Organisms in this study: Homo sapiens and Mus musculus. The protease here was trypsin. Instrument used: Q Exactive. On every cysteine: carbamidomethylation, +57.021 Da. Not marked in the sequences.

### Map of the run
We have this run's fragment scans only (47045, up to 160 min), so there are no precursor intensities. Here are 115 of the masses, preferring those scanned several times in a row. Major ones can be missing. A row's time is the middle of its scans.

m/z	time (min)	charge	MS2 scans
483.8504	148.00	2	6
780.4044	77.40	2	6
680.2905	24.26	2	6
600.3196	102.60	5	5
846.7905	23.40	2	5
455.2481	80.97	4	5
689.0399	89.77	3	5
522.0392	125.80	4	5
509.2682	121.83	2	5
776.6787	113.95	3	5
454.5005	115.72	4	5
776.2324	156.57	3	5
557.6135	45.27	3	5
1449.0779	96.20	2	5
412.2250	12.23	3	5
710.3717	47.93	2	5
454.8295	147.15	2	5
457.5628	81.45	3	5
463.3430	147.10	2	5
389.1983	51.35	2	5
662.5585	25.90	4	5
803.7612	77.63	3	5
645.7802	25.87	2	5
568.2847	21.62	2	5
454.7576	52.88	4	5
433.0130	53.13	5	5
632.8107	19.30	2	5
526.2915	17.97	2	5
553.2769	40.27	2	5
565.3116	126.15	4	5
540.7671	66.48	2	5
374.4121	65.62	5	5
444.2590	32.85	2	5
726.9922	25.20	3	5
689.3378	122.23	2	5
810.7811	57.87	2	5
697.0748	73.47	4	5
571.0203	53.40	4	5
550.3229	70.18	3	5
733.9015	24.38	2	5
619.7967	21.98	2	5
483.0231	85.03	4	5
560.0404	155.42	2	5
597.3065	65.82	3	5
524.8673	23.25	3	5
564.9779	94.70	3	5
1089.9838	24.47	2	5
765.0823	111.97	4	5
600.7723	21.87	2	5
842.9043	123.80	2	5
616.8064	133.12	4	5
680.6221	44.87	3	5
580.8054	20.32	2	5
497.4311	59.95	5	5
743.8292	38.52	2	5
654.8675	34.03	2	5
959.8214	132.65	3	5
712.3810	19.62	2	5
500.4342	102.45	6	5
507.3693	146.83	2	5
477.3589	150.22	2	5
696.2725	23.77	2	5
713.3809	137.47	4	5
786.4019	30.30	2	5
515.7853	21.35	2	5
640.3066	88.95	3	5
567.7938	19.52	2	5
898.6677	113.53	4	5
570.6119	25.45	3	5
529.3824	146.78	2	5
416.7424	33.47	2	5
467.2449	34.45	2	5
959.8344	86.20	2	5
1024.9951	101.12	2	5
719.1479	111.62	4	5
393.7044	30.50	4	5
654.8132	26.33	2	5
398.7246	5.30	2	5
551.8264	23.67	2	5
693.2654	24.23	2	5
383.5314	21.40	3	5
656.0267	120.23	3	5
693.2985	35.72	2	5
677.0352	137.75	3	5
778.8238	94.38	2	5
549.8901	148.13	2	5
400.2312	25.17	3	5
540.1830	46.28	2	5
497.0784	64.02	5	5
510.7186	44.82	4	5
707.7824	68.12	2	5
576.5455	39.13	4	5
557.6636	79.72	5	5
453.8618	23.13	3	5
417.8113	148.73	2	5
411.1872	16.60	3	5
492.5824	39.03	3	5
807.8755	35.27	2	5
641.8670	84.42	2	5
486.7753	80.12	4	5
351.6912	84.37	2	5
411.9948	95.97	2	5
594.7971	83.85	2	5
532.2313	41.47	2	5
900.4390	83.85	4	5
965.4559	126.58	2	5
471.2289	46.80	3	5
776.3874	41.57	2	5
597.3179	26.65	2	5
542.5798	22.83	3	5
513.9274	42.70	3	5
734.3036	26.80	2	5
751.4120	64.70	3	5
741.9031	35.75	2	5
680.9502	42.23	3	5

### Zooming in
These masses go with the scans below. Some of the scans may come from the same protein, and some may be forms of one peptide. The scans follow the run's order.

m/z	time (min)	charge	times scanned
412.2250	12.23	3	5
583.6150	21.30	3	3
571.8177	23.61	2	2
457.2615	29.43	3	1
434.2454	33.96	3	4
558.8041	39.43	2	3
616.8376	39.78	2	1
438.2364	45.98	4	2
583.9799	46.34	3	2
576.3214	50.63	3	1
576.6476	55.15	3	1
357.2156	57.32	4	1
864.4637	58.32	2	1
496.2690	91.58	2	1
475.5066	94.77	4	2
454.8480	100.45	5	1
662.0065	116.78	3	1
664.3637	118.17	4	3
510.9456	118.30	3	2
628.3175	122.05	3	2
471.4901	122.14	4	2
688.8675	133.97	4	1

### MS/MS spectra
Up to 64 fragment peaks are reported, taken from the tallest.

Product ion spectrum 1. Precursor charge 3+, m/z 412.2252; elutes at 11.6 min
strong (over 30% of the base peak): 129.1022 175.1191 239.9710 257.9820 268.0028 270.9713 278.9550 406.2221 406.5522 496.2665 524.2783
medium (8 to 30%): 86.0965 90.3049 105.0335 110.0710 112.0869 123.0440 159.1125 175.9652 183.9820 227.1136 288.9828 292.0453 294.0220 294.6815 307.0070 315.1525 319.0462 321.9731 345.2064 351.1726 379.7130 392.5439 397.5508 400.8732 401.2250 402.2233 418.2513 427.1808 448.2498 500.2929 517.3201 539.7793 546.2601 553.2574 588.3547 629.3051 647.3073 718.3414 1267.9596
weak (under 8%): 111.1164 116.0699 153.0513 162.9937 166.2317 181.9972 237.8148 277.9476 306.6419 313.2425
Proposed peptides: {"SRSTNTAVSRR": "99%"}
Assigned peaks:
406.5522 prec-NH3³⁺
175.1191 y1
406.2221 prec-H2O³⁺
496.2665 y9²⁺
294.6815 y5²⁺
500.2929 y4-NH3
401.2250 y3-NH3
112.0869 imm R-NH3
546.2601 b5
517.3201 y4
647.3073 b6
418.2513 y3
227.1136 b2-NH3
718.3414 b7
345.2064 y6²⁺
402.2233 y7²⁺
588.3547 y5
629.3051 b6-H2O
315.1525 b6-H2O²⁺

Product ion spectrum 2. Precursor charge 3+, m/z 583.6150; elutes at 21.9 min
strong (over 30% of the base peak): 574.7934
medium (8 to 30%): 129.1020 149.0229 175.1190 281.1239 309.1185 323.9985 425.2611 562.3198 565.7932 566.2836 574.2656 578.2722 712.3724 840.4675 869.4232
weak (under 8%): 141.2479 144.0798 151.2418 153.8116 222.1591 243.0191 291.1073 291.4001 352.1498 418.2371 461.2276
Proposed peptides: no reliable match

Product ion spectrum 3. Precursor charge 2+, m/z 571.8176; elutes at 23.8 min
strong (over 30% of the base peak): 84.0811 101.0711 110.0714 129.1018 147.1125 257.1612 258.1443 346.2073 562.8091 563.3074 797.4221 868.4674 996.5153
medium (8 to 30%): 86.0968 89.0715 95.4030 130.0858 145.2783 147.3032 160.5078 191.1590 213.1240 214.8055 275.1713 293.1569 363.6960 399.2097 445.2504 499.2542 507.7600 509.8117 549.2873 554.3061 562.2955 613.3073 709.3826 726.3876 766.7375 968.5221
Proposed peptides: {"QRQAELAAQK": "98%"}
Assigned peaks:
563.3074 prec-NH3²⁺
129.1018 y1-H2O
868.4674 b8
147.1125 y1
84.0811 imm K-NH3
996.5153 b9
797.4221 b7
101.0711 a1
258.1443 y2-NH3
257.1612 y2-H2O
346.2073 y3
562.8091 prec-H2O²⁺
130.0858 y1-NH3
275.1713 y2
363.6960 b6²⁺
86.0968 imm L/I
726.3876 b6
968.5221 a9
399.2097 b7²⁺
613.3073 b5

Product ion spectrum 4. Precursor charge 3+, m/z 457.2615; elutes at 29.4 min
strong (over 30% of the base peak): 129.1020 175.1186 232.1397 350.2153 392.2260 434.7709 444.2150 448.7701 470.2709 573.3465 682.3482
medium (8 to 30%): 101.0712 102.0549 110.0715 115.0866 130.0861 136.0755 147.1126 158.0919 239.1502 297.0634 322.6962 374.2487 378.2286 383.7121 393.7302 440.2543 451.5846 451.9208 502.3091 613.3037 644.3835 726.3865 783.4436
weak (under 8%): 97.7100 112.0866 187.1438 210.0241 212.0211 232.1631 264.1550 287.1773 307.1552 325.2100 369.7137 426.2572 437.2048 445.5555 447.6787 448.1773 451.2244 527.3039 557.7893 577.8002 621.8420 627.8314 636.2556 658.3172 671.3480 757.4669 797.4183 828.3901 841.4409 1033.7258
Compared with scan 3, the neutral mass is about 227.14 Da heavier. Recurring here: that scan's b5, b6 and b7. Moved by the same mass: that scan's y1 to 374.2487 (y3 here), y2 to 502.3091 (y4 here), y3 to 573.3465 (y5 here).
Proposed peptides: {"QRQAELAAQKAR": "99%"}
Assigned peaks:
470.2709 y9-H2O²⁺
175.1186 y1
573.3465 y5
613.3037 b5
644.3835 y6
374.2487 y3
502.3091 y4
726.3865 b6
102.0549 imm E
101.0712 a1
322.6962 y6²⁺
158.0919 y1-NH3
451.5846 prec-NH3³⁺
112.0866 imm R-NH3
757.4669 y7
797.4183 b7
307.1552 b5²⁺
287.1773 y5²⁺

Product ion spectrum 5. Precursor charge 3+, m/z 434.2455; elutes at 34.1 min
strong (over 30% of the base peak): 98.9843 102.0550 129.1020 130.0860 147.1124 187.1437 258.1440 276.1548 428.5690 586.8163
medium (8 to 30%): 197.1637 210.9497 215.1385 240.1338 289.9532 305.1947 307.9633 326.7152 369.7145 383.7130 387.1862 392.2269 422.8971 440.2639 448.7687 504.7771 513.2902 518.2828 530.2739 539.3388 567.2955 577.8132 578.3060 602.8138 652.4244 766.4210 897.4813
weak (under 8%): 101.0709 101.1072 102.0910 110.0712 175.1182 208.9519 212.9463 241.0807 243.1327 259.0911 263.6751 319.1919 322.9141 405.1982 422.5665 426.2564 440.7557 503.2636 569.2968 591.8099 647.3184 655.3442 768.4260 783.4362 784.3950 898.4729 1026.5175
Proposed peptides: {"KIRQQEIEEK": "99%"}
Assigned peaks:
428.5690 prec-NH3³⁺
129.1020 y1-H2O
586.8163 y9²⁺
147.1124 y1
130.0860 y1-NH3
258.1440 y2-H2O
102.0550 imm E
276.1548 y2
530.2739 y8²⁺
383.7130 b6-NH3²⁺
215.1385 internal-EI-CO
578.3060 y9-NH3²⁺
513.2902 b8²⁺
504.7771 b8-NH3²⁺
448.7687 b7²⁺
392.2269 b6²⁺
518.2828 y4
387.1862 y3-H2O
577.8132 b9²⁺
766.4210 b6-NH3
405.1982 y3
259.0911 internal-EE
319.1919 b5-NH3²⁺
569.2968 b9-NH3²⁺
101.0709 imm Q
647.3184 y5
243.1327 internal-EI
101.1072 a1
241.0807 internal-EE-H2O
263.6751 b4²⁺

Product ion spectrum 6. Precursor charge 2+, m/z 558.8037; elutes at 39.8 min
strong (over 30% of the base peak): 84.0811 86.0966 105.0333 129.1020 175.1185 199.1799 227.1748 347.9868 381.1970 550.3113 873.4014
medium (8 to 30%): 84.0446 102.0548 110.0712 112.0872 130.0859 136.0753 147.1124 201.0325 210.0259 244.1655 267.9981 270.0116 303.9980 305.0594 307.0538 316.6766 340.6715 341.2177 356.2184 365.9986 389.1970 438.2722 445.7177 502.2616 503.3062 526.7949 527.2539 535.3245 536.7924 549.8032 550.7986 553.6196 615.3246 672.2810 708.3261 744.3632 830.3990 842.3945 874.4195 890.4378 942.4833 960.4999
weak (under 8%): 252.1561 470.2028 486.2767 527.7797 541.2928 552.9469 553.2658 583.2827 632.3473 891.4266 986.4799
Proposed peptides: {"LIEEETARR": "99%"}
Assigned peaks:
86.0966 imm L/I
199.1799 a2
175.1185 y1
873.4014 y7-NH3
227.1748 b2
381.1970 y6²⁺
890.4378 y7
549.8032 prec-H2O²⁺
445.7177 y7²⁺
112.0872 imm R-NH3
502.2616 y8²⁺
942.4833 b8
316.6766 y5²⁺
503.3062 y4
615.3246 y5-NH3
744.3632 y6-NH3
102.0548 imm E
84.0446 imm E-H2O
356.2184 b3
252.1561 y4²⁺
986.4799 y8-NH3
632.3473 y5
486.2767 y4-NH3

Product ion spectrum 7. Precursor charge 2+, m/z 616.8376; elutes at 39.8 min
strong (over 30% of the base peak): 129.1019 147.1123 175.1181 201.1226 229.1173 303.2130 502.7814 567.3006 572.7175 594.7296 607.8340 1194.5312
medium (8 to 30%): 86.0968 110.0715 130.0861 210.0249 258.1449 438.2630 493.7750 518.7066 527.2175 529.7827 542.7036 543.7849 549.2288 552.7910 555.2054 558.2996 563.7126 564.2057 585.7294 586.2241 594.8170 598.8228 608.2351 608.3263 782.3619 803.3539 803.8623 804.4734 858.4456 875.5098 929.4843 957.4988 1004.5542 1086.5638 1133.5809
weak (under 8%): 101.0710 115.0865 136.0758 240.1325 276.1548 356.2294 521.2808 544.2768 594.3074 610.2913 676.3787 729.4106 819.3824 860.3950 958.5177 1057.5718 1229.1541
Proposed peptides: {"VEEAKRIMEK": "99%"}
Assigned peaks:
129.1019 y1-H2O
201.1226 a2
567.3006 y9²⁺
502.7814 y8²⁺
229.1173 b2
147.1123 y1
607.8340 prec-H2O²⁺
608.3263 prec-NH3²⁺
1004.5542 y8
86.0968 imm L/I
130.0861 y1-NH3
543.7849 b9²⁺
258.1449 y2-H2O
875.5098 y7
558.2996 y9-H2O²⁺
493.7750 y8-H2O²⁺
438.2630 y7²⁺
804.4734 y6
1086.5638 b9
276.1548 y2
676.3787 y5

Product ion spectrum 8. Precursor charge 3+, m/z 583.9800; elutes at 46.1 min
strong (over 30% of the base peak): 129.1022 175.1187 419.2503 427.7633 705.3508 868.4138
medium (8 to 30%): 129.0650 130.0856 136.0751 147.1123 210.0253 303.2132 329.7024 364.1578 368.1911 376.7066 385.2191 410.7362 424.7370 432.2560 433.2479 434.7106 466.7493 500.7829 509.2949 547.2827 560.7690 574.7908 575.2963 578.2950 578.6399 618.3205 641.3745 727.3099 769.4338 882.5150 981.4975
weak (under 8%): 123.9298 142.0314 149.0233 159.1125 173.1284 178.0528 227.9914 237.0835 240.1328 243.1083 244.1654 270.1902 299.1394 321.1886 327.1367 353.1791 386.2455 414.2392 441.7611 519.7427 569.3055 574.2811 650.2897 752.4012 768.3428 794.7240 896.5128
Proposed peptides: {"LRKENQIYSADEKR": "99%"}
Assigned peaks:
868.4138 y7
705.3508 y6
175.1187 y1
136.0751 imm Y
433.2479 b7-NH3²⁺
303.2132 y2
618.3205 y5
769.4338 b6
981.4975 y8
547.2827 y4
432.2560 y3
641.3745 b5
434.7106 y7²⁺
376.7066 b6-NH3²⁺
882.5150 b7
385.2191 b6²⁺
270.1902 b2
441.7611 b7²⁺
353.1791 y6²⁺
752.4012 b6-NH3
321.1886 b5²⁺
243.1083 internal-NQ

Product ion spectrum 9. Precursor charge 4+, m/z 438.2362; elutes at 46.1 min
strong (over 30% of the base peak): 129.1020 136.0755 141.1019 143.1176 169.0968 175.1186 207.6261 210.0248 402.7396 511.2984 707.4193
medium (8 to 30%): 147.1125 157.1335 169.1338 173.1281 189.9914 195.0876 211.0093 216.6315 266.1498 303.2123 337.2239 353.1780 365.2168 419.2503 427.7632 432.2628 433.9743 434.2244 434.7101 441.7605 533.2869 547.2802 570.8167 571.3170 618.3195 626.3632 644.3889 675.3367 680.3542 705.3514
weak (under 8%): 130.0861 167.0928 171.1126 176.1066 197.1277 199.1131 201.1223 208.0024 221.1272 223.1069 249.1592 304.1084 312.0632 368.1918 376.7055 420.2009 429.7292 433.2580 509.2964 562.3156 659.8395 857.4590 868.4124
Same neutral mass as scan 8, in a different charge state and at about the same time. Recurring here: scan 8's y1, y2, y4, y5, y6, y6²⁺, y7 and y7²⁺.
Proposed peptides: {"LRKENQIYSADEKR": "99%"}
Assigned peaks:
207.6261 y3-H2O²⁺
136.0755 imm Y
175.1186 y1
547.2802 y4
705.3514 y6
216.6315 y3²⁺
434.7101 y7²⁺
303.2123 y2
618.3195 y5
434.2244 prec-NH3⁴⁺ iso1
353.1780 y6²⁺
441.7605 b7²⁺
433.9743 prec-NH3⁴⁺
868.4124 y7
659.8395 b11²⁺
376.7055 b6-NH3²⁺

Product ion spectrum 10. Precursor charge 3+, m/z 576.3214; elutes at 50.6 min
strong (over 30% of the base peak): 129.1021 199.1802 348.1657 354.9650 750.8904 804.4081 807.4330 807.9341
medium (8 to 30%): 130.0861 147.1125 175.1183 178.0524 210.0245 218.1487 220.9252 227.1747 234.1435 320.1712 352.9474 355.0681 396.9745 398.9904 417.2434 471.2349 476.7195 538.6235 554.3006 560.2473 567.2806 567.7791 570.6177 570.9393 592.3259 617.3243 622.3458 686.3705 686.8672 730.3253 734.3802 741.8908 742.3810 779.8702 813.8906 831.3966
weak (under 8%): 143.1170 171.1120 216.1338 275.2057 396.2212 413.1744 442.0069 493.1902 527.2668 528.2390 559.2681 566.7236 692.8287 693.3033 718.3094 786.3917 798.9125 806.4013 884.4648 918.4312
Proposed peptides: {"ILEENNRKIAEAQAK": "99%"}
Assigned peaks:
750.8904 y13²⁺
807.9341 y14²⁺ iso1
199.1802 a2
807.4330 y14²⁺
129.1021 y1-H2O
147.1125 y1
227.1747 b2
686.8672 y12²⁺ iso1
130.0861 y1-NH3
686.3705 y12²⁺
741.8908 y13-H2O²⁺
218.1487 y2
742.3810 y13-NH3²⁺
538.6235 y14³⁺
617.3243 y6
417.2434 y4
798.9125 y14-NH3²⁺

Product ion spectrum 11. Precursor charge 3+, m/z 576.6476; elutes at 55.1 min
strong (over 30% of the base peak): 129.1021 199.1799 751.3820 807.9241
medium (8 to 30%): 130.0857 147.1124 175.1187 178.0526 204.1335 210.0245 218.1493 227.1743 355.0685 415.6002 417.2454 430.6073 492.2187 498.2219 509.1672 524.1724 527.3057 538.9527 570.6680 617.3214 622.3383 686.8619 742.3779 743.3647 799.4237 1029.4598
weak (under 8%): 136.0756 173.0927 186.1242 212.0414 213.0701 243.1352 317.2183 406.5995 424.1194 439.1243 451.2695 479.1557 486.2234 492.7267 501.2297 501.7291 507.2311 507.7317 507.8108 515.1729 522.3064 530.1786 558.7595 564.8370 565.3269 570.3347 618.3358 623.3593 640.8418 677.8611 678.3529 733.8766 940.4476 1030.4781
Against scan 10, the neutral mass is about 0.98 Da heavier. Recurring here: that scan's b2, y1, y2, y4 and y6. Moved by the same mass, divided by the ion's charge: that scan's y12²⁺ to 686.8619, y13²⁺ to 751.3820, y14²⁺ to 807.9241, y14³⁺ to 538.9527.
Proposed peptides: {"ILEENN[Deamidated]RKIAEAQAK": "65%", "ILEEN[Deamidated]NRKIAEAQAK": "30%"}
Same sequence; the site is what is uncertain.
Assigned peaks (first sequence):
751.3820 y13²⁺
807.9241 y14²⁺
199.1799 a2
129.1021 y1-H2O
686.8619 y12²⁺
742.3779 y13-H2O²⁺
227.1743 b2
147.1124 y1
622.3383 y11²⁺
538.9527 y14³⁺
617.3214 y6
417.2454 y4
218.1493 y2
130.0857 y1-NH3
677.8611 y12-H2O²⁺
507.8108 y9²⁺
678.3529 y12-NH3²⁺
243.1352 internal-LE

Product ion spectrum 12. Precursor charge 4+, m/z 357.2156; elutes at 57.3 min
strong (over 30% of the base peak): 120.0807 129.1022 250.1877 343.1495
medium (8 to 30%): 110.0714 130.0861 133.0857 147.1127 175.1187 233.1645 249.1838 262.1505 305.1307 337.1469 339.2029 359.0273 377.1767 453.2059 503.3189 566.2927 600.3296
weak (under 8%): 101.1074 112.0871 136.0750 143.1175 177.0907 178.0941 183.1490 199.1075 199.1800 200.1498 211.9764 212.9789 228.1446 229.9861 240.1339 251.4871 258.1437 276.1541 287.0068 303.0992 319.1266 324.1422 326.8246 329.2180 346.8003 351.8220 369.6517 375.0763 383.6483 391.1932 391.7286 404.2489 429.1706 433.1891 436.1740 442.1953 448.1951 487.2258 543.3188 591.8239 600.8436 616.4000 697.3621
Proposed peptides: {"ILNTRDPIVKEK": "90%"}
Assigned peaks:
129.1022 y1-H2O
600.3296 y10²⁺
503.3189 y4
147.1127 y1
130.0861 y1-NH3
543.3188 y9²⁺
276.1541 y2
112.0871 imm R-NH3
199.1800 a2
258.1437 y2-H2O
616.4000 y5
591.8239 y10-NH3²⁺
404.2489 y3
101.1074 imm K

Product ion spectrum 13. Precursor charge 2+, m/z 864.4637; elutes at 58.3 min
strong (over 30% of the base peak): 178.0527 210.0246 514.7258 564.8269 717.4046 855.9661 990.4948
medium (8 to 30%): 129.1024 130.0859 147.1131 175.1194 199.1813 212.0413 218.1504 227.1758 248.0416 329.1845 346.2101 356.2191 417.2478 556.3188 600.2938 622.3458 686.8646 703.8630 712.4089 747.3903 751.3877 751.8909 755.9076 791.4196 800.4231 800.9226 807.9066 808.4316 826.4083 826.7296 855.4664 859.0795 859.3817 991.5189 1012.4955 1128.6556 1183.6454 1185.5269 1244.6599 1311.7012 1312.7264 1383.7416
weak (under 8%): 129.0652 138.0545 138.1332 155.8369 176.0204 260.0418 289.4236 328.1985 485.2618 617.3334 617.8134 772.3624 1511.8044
Against scan 10, this peptide measures about 0.97 Da heavier. The peaks in common include that scan's b2, y1, y2, y4 and y6. Moved by the same mass, divided by the ion's charge: that scan's y12²⁺ to 686.8646, y13²⁺ to 751.3877.
Proposed peptides: {"ILEEN[Deamidated]NRKIAEAQAK": "99%"}
Assigned peaks:
564.8269 y10²⁺
855.9661 prec-NH3²⁺
855.4664 prec-H2O²⁺
1128.6556 y10
129.1024 y1-H2O
417.2478 y4
199.1813 a2
227.1758 b2
600.2938 b5
791.4196 b14²⁺
218.1504 y2
622.3458 y11²⁺
755.9076 b13²⁺
147.1131 y1
556.3188 b9²⁺
356.2191 b3
686.8646 y12²⁺
747.3903 b13-NH3²⁺
130.0859 y1-NH3
1311.7012 b11
751.8909 y13²⁺ iso1
329.1845 y3-NH3
712.4089 y7-H2O
751.3877 y13²⁺
346.2101 y3
617.3334 y6
328.1985 y3-H2O
485.2618 b4

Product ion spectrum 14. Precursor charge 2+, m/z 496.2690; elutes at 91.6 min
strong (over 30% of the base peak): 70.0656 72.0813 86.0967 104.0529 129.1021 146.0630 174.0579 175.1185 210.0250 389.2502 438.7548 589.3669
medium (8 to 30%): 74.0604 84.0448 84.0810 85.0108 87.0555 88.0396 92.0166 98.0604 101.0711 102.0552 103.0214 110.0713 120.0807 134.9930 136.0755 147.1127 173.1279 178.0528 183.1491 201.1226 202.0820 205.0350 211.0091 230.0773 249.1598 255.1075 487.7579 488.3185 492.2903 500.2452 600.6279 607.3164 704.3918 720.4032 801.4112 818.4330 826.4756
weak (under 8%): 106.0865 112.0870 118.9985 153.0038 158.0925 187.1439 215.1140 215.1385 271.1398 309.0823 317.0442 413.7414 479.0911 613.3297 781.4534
Proposed peptides: {"DRIDIFGR": "99%"}
Assigned peaks:
86.0967 imm L/I
438.7548 y7²⁺
175.1185 y1
120.0807 imm F
492.2903 y4
500.2452 b4
487.7579 prec-NH3²⁺
255.1075 b2-NH3
607.3164 y5
88.0396 a1
720.4032 y6
215.1140 y2-NH3
112.0870 imm R-NH3
613.3297 b5
158.0925 y1-NH3

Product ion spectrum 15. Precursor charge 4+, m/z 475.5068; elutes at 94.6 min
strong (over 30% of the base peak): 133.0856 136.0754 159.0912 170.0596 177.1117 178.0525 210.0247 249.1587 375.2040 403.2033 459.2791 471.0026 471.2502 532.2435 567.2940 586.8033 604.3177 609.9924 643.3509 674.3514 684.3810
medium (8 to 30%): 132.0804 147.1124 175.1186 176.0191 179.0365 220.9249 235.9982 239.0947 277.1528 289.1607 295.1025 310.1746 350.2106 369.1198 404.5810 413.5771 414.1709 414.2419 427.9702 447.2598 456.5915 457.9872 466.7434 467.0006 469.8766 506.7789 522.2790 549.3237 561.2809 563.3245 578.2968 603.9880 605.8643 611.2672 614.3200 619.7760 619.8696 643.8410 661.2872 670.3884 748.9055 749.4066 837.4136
Proposed peptides: {"AKREELERILEENNR": "99%"}
Assigned peaks:
609.9924 y14³⁺
684.3810 b11²⁺
567.2940 y13³⁺
471.2502 prec-NH3⁴⁺
403.2033 y3
471.0026 prec-H2O⁴⁺
586.8033 y9²⁺
532.2435 y4
643.3509 y10²⁺
289.1607 y2
506.7789 b8²⁺
175.1186 y1
563.3245 b9²⁺
661.2872 y5
456.5915 b11³⁺
413.5771 b10³⁺
749.4066 b12²⁺ iso1
748.9055 b12²⁺
414.2419 internal-KRE
614.3200 b5
522.2790 y8²⁺

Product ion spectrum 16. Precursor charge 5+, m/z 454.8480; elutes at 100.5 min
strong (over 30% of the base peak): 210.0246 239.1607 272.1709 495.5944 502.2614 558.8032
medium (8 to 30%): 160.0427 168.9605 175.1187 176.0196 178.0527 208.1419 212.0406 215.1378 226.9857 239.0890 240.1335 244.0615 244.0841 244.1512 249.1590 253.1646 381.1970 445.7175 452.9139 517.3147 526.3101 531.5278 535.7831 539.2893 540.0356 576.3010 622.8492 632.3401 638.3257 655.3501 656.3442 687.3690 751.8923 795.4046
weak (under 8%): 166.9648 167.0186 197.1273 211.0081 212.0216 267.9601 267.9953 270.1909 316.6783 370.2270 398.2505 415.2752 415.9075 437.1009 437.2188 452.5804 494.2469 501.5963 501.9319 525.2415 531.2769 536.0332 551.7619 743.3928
Against scan 6, this peptide measures about 1153.61 Da heavier. Recurring here: that scan's y1, y5, y5²⁺, y6²⁺, y7²⁺ and y8²⁺.
Proposed peptides: {"IRQQEIEEKLIEEETARR": "99%"}
Assigned peaks:
558.8032 y9²⁺
502.2614 y8²⁺
445.7175 y7²⁺
655.3501 b5
539.2893 y13³⁺
687.3690 y11²⁺
751.8923 y12²⁺
622.8492 y10²⁺
632.3401 y5
381.1970 y6²⁺
175.1187 y1
526.3101 b4
253.1646 b2-NH3
638.3257 b5-NH3
316.6783 y5²⁺
501.9319 y12³⁺ iso1
270.1909 b2
398.2505 b3
501.5963 y12³⁺

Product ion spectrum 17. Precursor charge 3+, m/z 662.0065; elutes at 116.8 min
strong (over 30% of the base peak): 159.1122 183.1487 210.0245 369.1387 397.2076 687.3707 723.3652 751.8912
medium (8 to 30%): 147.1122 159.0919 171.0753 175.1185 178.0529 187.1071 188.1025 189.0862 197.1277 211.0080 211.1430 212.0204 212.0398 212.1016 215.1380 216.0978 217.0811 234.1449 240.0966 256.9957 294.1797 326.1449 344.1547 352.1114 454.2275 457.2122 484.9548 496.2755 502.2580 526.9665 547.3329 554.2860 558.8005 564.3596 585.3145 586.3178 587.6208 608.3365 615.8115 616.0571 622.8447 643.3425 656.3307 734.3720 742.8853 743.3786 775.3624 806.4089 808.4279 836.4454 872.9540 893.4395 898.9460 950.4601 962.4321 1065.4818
Compared with scan 16, this peptide measures about 286.21 Da lighter. The peaks in common include scan 16's y1, y8²⁺, y9²⁺, y10²⁺, y11²⁺ and y12²⁺. Shifted by that mass: that scan's b4 to 240.0966 (b2 here), b5 to 369.1387 (b3 here).
Proposed peptides: {"[Gln->pyro-Glu]-QQEIEEKLIEEETARR": "99%"}
Assigned peaks:
751.8912 y12²⁺
687.3707 y11²⁺
369.1387 b3
240.0966 b2
656.3307 prec-NH3³⁺
808.4279 y13²⁺
872.9540 y14²⁺
175.1185 y1
622.8447 y10²⁺
743.3786 y6-H2O
558.8005 y9²⁺
742.8853 y12-H2O²⁺
212.1016 a2
352.1114 b3-NH3
502.2580 y8²⁺

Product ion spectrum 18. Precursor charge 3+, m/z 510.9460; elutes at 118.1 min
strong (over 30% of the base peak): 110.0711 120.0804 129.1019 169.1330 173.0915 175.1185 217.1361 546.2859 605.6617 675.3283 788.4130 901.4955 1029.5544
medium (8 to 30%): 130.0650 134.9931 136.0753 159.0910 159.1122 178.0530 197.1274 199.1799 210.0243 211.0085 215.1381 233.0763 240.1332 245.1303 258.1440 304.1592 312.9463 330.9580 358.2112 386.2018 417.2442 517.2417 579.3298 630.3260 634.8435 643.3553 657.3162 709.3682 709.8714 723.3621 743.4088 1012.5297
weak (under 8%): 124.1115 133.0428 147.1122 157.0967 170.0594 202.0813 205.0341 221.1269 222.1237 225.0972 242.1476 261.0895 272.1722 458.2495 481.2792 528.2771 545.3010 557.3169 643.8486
Proposed peptides: {"IMEKQLLEELER": "99%"}
Assigned peaks:
675.3283 y5
217.1361 a2
175.1185 y1
788.4130 y6
546.2859 y4
901.4955 y7
1029.5544 y8
240.1332 internal-EK-H2O
417.2442 y3
630.3260 b5
743.4088 b6
579.3298 y9²⁺
709.8714 y11²⁺ iso1
304.1592 y2
657.3162 y5-H2O
245.1303 b2
709.3682 y11²⁺
1012.5297 y8-NH3
634.8435 y10-H2O²⁺
386.2018 internal-EKQ
517.2417 internal-MEKQ
258.1440 internal-EK
528.2771 y4-H2O
242.1476 internal-QL
643.8486 y10²⁺
261.0895 internal-ME

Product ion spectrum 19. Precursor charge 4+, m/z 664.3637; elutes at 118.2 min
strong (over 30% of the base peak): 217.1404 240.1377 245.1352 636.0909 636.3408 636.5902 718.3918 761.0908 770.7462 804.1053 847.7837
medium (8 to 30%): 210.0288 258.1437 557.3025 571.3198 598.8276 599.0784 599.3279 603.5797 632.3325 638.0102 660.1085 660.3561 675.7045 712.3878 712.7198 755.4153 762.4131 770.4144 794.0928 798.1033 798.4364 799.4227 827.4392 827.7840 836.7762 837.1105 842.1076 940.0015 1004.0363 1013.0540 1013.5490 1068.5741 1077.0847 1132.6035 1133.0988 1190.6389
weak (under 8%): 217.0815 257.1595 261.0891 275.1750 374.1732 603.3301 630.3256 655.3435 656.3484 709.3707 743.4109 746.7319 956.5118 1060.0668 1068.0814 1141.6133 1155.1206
Proposed peptides: {"IMEKQLLEELERQRQAELAAQK": "99%"}
Assigned peaks:
804.1053 y20³⁺
636.3408 y21⁴⁺ iso1
847.7837 y21³⁺
636.5902 y21⁴⁺ iso2
761.0908 y19³⁺
636.0909 y21⁴⁺
718.3918 y18³⁺
770.7462 b19³⁺ iso1
1068.5741 y18-NH3²⁺
837.1105 b21³⁺ iso1
660.3561 prec-NH3⁴⁺ iso1
794.0928 b20³⁺
675.7045 y17³⁺
770.4144 b19³⁺
258.1437 y2-NH3
660.1085 prec-NH3⁴⁺
836.7762 b21³⁺
1077.0847 y18²⁺
1013.5490 y17²⁺ iso1
603.5797 y20⁴⁺ iso1
557.3025 y14³⁺
1013.0540 y17²⁺
638.0102 y16³⁺
1190.6389 b20²⁺
762.4131 y13-NH3²⁺
603.3301 y20⁴⁺
261.0891 internal-ME
257.1595 y2-H2O
374.1732 b3
630.3256 b5
956.5118 y16²⁺
1068.0814 y18-H2O²⁺
1155.1206 b19²⁺
746.7319 b18³⁺
743.4109 b6

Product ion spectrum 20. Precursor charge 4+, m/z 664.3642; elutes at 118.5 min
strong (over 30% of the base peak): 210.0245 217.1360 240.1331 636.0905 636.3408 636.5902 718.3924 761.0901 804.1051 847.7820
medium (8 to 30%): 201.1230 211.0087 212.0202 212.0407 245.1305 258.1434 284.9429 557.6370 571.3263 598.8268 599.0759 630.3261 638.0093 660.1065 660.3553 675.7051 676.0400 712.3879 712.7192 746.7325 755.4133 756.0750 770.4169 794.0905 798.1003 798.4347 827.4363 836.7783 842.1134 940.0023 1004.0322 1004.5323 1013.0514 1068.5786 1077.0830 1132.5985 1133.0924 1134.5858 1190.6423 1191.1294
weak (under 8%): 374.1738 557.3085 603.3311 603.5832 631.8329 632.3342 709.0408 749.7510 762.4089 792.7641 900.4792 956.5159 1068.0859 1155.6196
The same precursor as scan 19 and at about the same time. The peaks in common include that scan's y17³⁺, y18²⁺, y18³⁺, y19³⁺, y20³⁺, y20⁴⁺, y21³⁺ and y21⁴⁺.
Proposed peptides: {"IMEKQLLEELERQRQAELAAQK": "99%"}
Assigned peaks:
804.1051 y20³⁺
217.1360 a2
636.3408 y21⁴⁺ iso1
847.7820 y21³⁺
636.5902 y21⁴⁺ iso2
761.0901 y19³⁺
636.0905 y21⁴⁺
718.3924 y18³⁺
245.1305 b2
794.0905 b20³⁺
676.0400 y17³⁺ iso1
1068.5786 y18-NH3²⁺
660.1065 prec-NH3⁴⁺
660.3553 prec-NH3⁴⁺ iso1
675.7051 y17³⁺
258.1434 y2-NH3
836.7783 b21³⁺
770.4169 b19³⁺
1190.6423 b20²⁺
1077.0830 y18²⁺
1013.0514 y17²⁺
746.7325 b18³⁺
630.3261 b5
638.0093 y16³⁺
557.3085 y14³⁺
1068.0859 y18-H2O²⁺
374.1738 b3
603.3311 y20⁴⁺
709.0408 b17³⁺
762.4089 y13-NH3²⁺
956.5159 y16²⁺
603.5832 y20⁴⁺ iso1

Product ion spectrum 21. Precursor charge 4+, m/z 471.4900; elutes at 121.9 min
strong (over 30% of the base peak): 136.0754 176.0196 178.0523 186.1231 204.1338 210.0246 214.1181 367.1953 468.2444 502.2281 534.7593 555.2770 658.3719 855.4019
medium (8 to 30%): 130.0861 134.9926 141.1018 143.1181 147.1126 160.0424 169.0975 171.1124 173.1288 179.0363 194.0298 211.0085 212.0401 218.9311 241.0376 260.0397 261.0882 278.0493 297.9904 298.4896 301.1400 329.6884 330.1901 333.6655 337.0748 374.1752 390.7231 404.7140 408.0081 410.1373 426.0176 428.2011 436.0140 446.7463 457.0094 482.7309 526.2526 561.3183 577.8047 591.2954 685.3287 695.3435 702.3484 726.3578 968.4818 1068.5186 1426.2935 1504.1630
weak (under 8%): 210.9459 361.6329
Proposed peptides: {"NVTKDHIMEIFSTYGK": "99%"}
Assigned peaks:
186.1231 a2
534.7593 b9²⁺
555.2770 y5
204.1338 y2
367.1953 y3
214.1181 b2
136.0754 imm Y
468.2444 y4
147.1126 y1
695.3435 b6
591.2954 b10²⁺
1068.5186 b9
526.2526 b9-NH3²⁺
702.3484 y6
404.7140 b7²⁺
374.1752 internal-IME
130.0861 y1-NH3
261.0882 internal-ME

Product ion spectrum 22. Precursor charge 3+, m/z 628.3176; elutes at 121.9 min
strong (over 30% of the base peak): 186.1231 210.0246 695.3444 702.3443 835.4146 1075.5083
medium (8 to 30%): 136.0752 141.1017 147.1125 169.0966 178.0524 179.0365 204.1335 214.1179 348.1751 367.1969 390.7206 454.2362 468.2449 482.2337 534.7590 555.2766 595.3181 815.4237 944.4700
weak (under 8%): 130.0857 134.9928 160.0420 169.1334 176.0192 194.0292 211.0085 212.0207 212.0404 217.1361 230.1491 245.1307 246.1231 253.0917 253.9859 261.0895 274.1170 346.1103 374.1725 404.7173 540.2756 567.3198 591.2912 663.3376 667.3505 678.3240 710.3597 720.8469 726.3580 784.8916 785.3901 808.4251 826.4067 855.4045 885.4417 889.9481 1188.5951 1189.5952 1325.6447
Same neutral mass as scan 21, in a different charge state and at about the same time. The peaks in common include that scan's b7²⁺, b9²⁺, y1, y2, y3, y4, y5 and y6.
Proposed peptides: {"NVTKDHIMEIFSTYGK": "99%"}
Assigned peaks:
186.1231 a2
702.3443 y6
835.4146 y14²⁺
1075.5083 y9
695.3444 b6
944.4700 y8
214.1179 b2
204.1335 y2
555.2766 y5
136.0752 imm Y
815.4237 y7
367.1969 y3
534.7590 b9²⁺
147.1125 y1
468.2449 y4
348.1751 b6²⁺
482.2337 internal-TKDH
667.3505 a6
261.0895 internal-ME
404.7173 b7²⁺
130.0857 y1-NH3
826.4067 y14-H2O²⁺
808.4251 b7
253.0917 internal-DH
245.1307 internal-IM
1189.5952 y10 iso1
374.1725 internal-IME
1188.5951 y10
720.8469 y12²⁺
217.1361 internal-IM-CO
678.3240 b6-NH3
785.3901 y13²⁺ iso1
784.8916 y13²⁺
230.1491 internal-TK
540.2756 b5-H2O
1325.6447 y11

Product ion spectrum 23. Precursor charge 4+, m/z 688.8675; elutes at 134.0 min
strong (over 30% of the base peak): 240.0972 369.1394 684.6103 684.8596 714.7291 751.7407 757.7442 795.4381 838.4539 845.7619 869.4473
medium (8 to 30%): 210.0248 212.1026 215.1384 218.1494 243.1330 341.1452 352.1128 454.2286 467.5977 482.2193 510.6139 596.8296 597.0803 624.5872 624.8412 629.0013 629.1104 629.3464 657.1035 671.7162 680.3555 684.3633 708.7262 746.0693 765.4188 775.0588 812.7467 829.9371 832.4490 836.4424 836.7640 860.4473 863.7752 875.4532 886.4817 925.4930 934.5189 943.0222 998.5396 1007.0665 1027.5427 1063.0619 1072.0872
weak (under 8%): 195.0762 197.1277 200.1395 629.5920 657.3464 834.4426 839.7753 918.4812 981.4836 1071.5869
Against scan 17, the neutral mass is about 768.44 Da heavier. Shared peaks include scan 17's b2 and b3. Moved by the same mass, divided by the ion's charge: that scan's y8²⁺ to 886.4817 (y15²⁺ here), y9²⁺ to 943.0222 (y16²⁺ here), y10²⁺ to 1007.0665 (y17²⁺ here), y11²⁺ to 1071.5869 (y18²⁺ here).
Proposed peptides: {"[Gln->pyro-Glu]-QQEIEEKLIEEETARRVEELVAK": "99%"}
Assigned peaks:
369.1394 b3
757.7442 y19³⁺
240.0972 b2
684.8596 prec-NH3⁴⁺ iso1
869.4473 b22³⁺
684.6103 prec-NH3⁴⁺
795.4381 y20³⁺
714.7291 y18³⁺
845.7619 b21³⁺
838.4539 y21³⁺
943.0222 y16²⁺
218.1494 y2
671.7162 y17³⁺
215.1384 internal-EI-CO
597.0803 y20⁴⁺ iso1
684.3633 prec-H2O⁴⁺
886.4817 y15²⁺
812.7467 b20³⁺
212.1026 a2
829.9371 y14²⁺
454.2286 a4
482.2193 b4
352.1128 b3-NH3
596.8296 y20⁴⁺
510.6139 y13³⁺
1072.0872 y18²⁺ iso1
243.1330 internal-EI
341.1452 a3
934.5189 y16-NH3²⁺
775.0588 b19³⁺
1007.0665 y17²⁺
467.5977 y12³⁺
765.4188 y13²⁺
1071.5869 y18²⁺
981.4836 b8
200.1395 y2-H2O

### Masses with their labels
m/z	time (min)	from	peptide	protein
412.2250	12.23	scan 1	SRSTNTAVSRR	ARGLU1
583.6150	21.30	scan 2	no label	-
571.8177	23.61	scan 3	QRQAELAAQK	ARGLU1
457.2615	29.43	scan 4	QRQAELAAQKAR	ARGLU1
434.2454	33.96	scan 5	KIRQQEIEEK	ARGLU1
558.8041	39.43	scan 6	LIEEETARR	ARGLU1
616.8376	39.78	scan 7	VEEAKRIMEK	ARGLU1
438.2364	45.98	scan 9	LRKENQIYSADEKR	NKAP (or a close relative)
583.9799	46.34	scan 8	LRKENQIYSADEKR	NKAP (or a close relative)
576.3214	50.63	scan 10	ILEENNRKIAEAQAK	ARGLU1
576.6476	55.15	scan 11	ILEENN[Deamidated]RKIAEAQAK (site uncertain)	ARGLU1
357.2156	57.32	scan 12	ILNTRDPIVKEK	ARMCX3
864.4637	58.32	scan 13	ILEEN[Deamidated]NRKIAEAQAK	ARGLU1
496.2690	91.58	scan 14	DRIDIFGR	ARGLU1
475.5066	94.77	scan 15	AKREELERILEENNR	ARGLU1
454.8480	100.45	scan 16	IRQQEIEEKLIEEETARR	ARGLU1
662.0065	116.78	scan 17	[Gln->pyro-Glu]-QQEIEEKLIEEETARR	ARGLU1
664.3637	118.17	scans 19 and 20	IMEKQLLEELERQRQAELAAQK	ARGLU1
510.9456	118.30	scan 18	IMEKQLLEELER	ARGLU1
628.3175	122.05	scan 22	NVTKDHIMEIFSTYGK	RNPS1
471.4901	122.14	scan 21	NVTKDHIMEIFSTYGK	RNPS1
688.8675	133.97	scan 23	[Gln->pyro-Glu]-QQEIEEKLIEEETARRVEELVAK	ARGLU1

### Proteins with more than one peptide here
- Scans 1, 3, 4, 5, 6, 7, 10, 11, 13, 14, 15, 16, 17, 18, 19, 20 and 23: 14 peptides of Arginine and glutamate-rich protein 1 (ARGLU1, Q9NWB6). These scans cover residues 58-68, 80-87, 115-140, 161-190 and 196-218 of its 273 residues.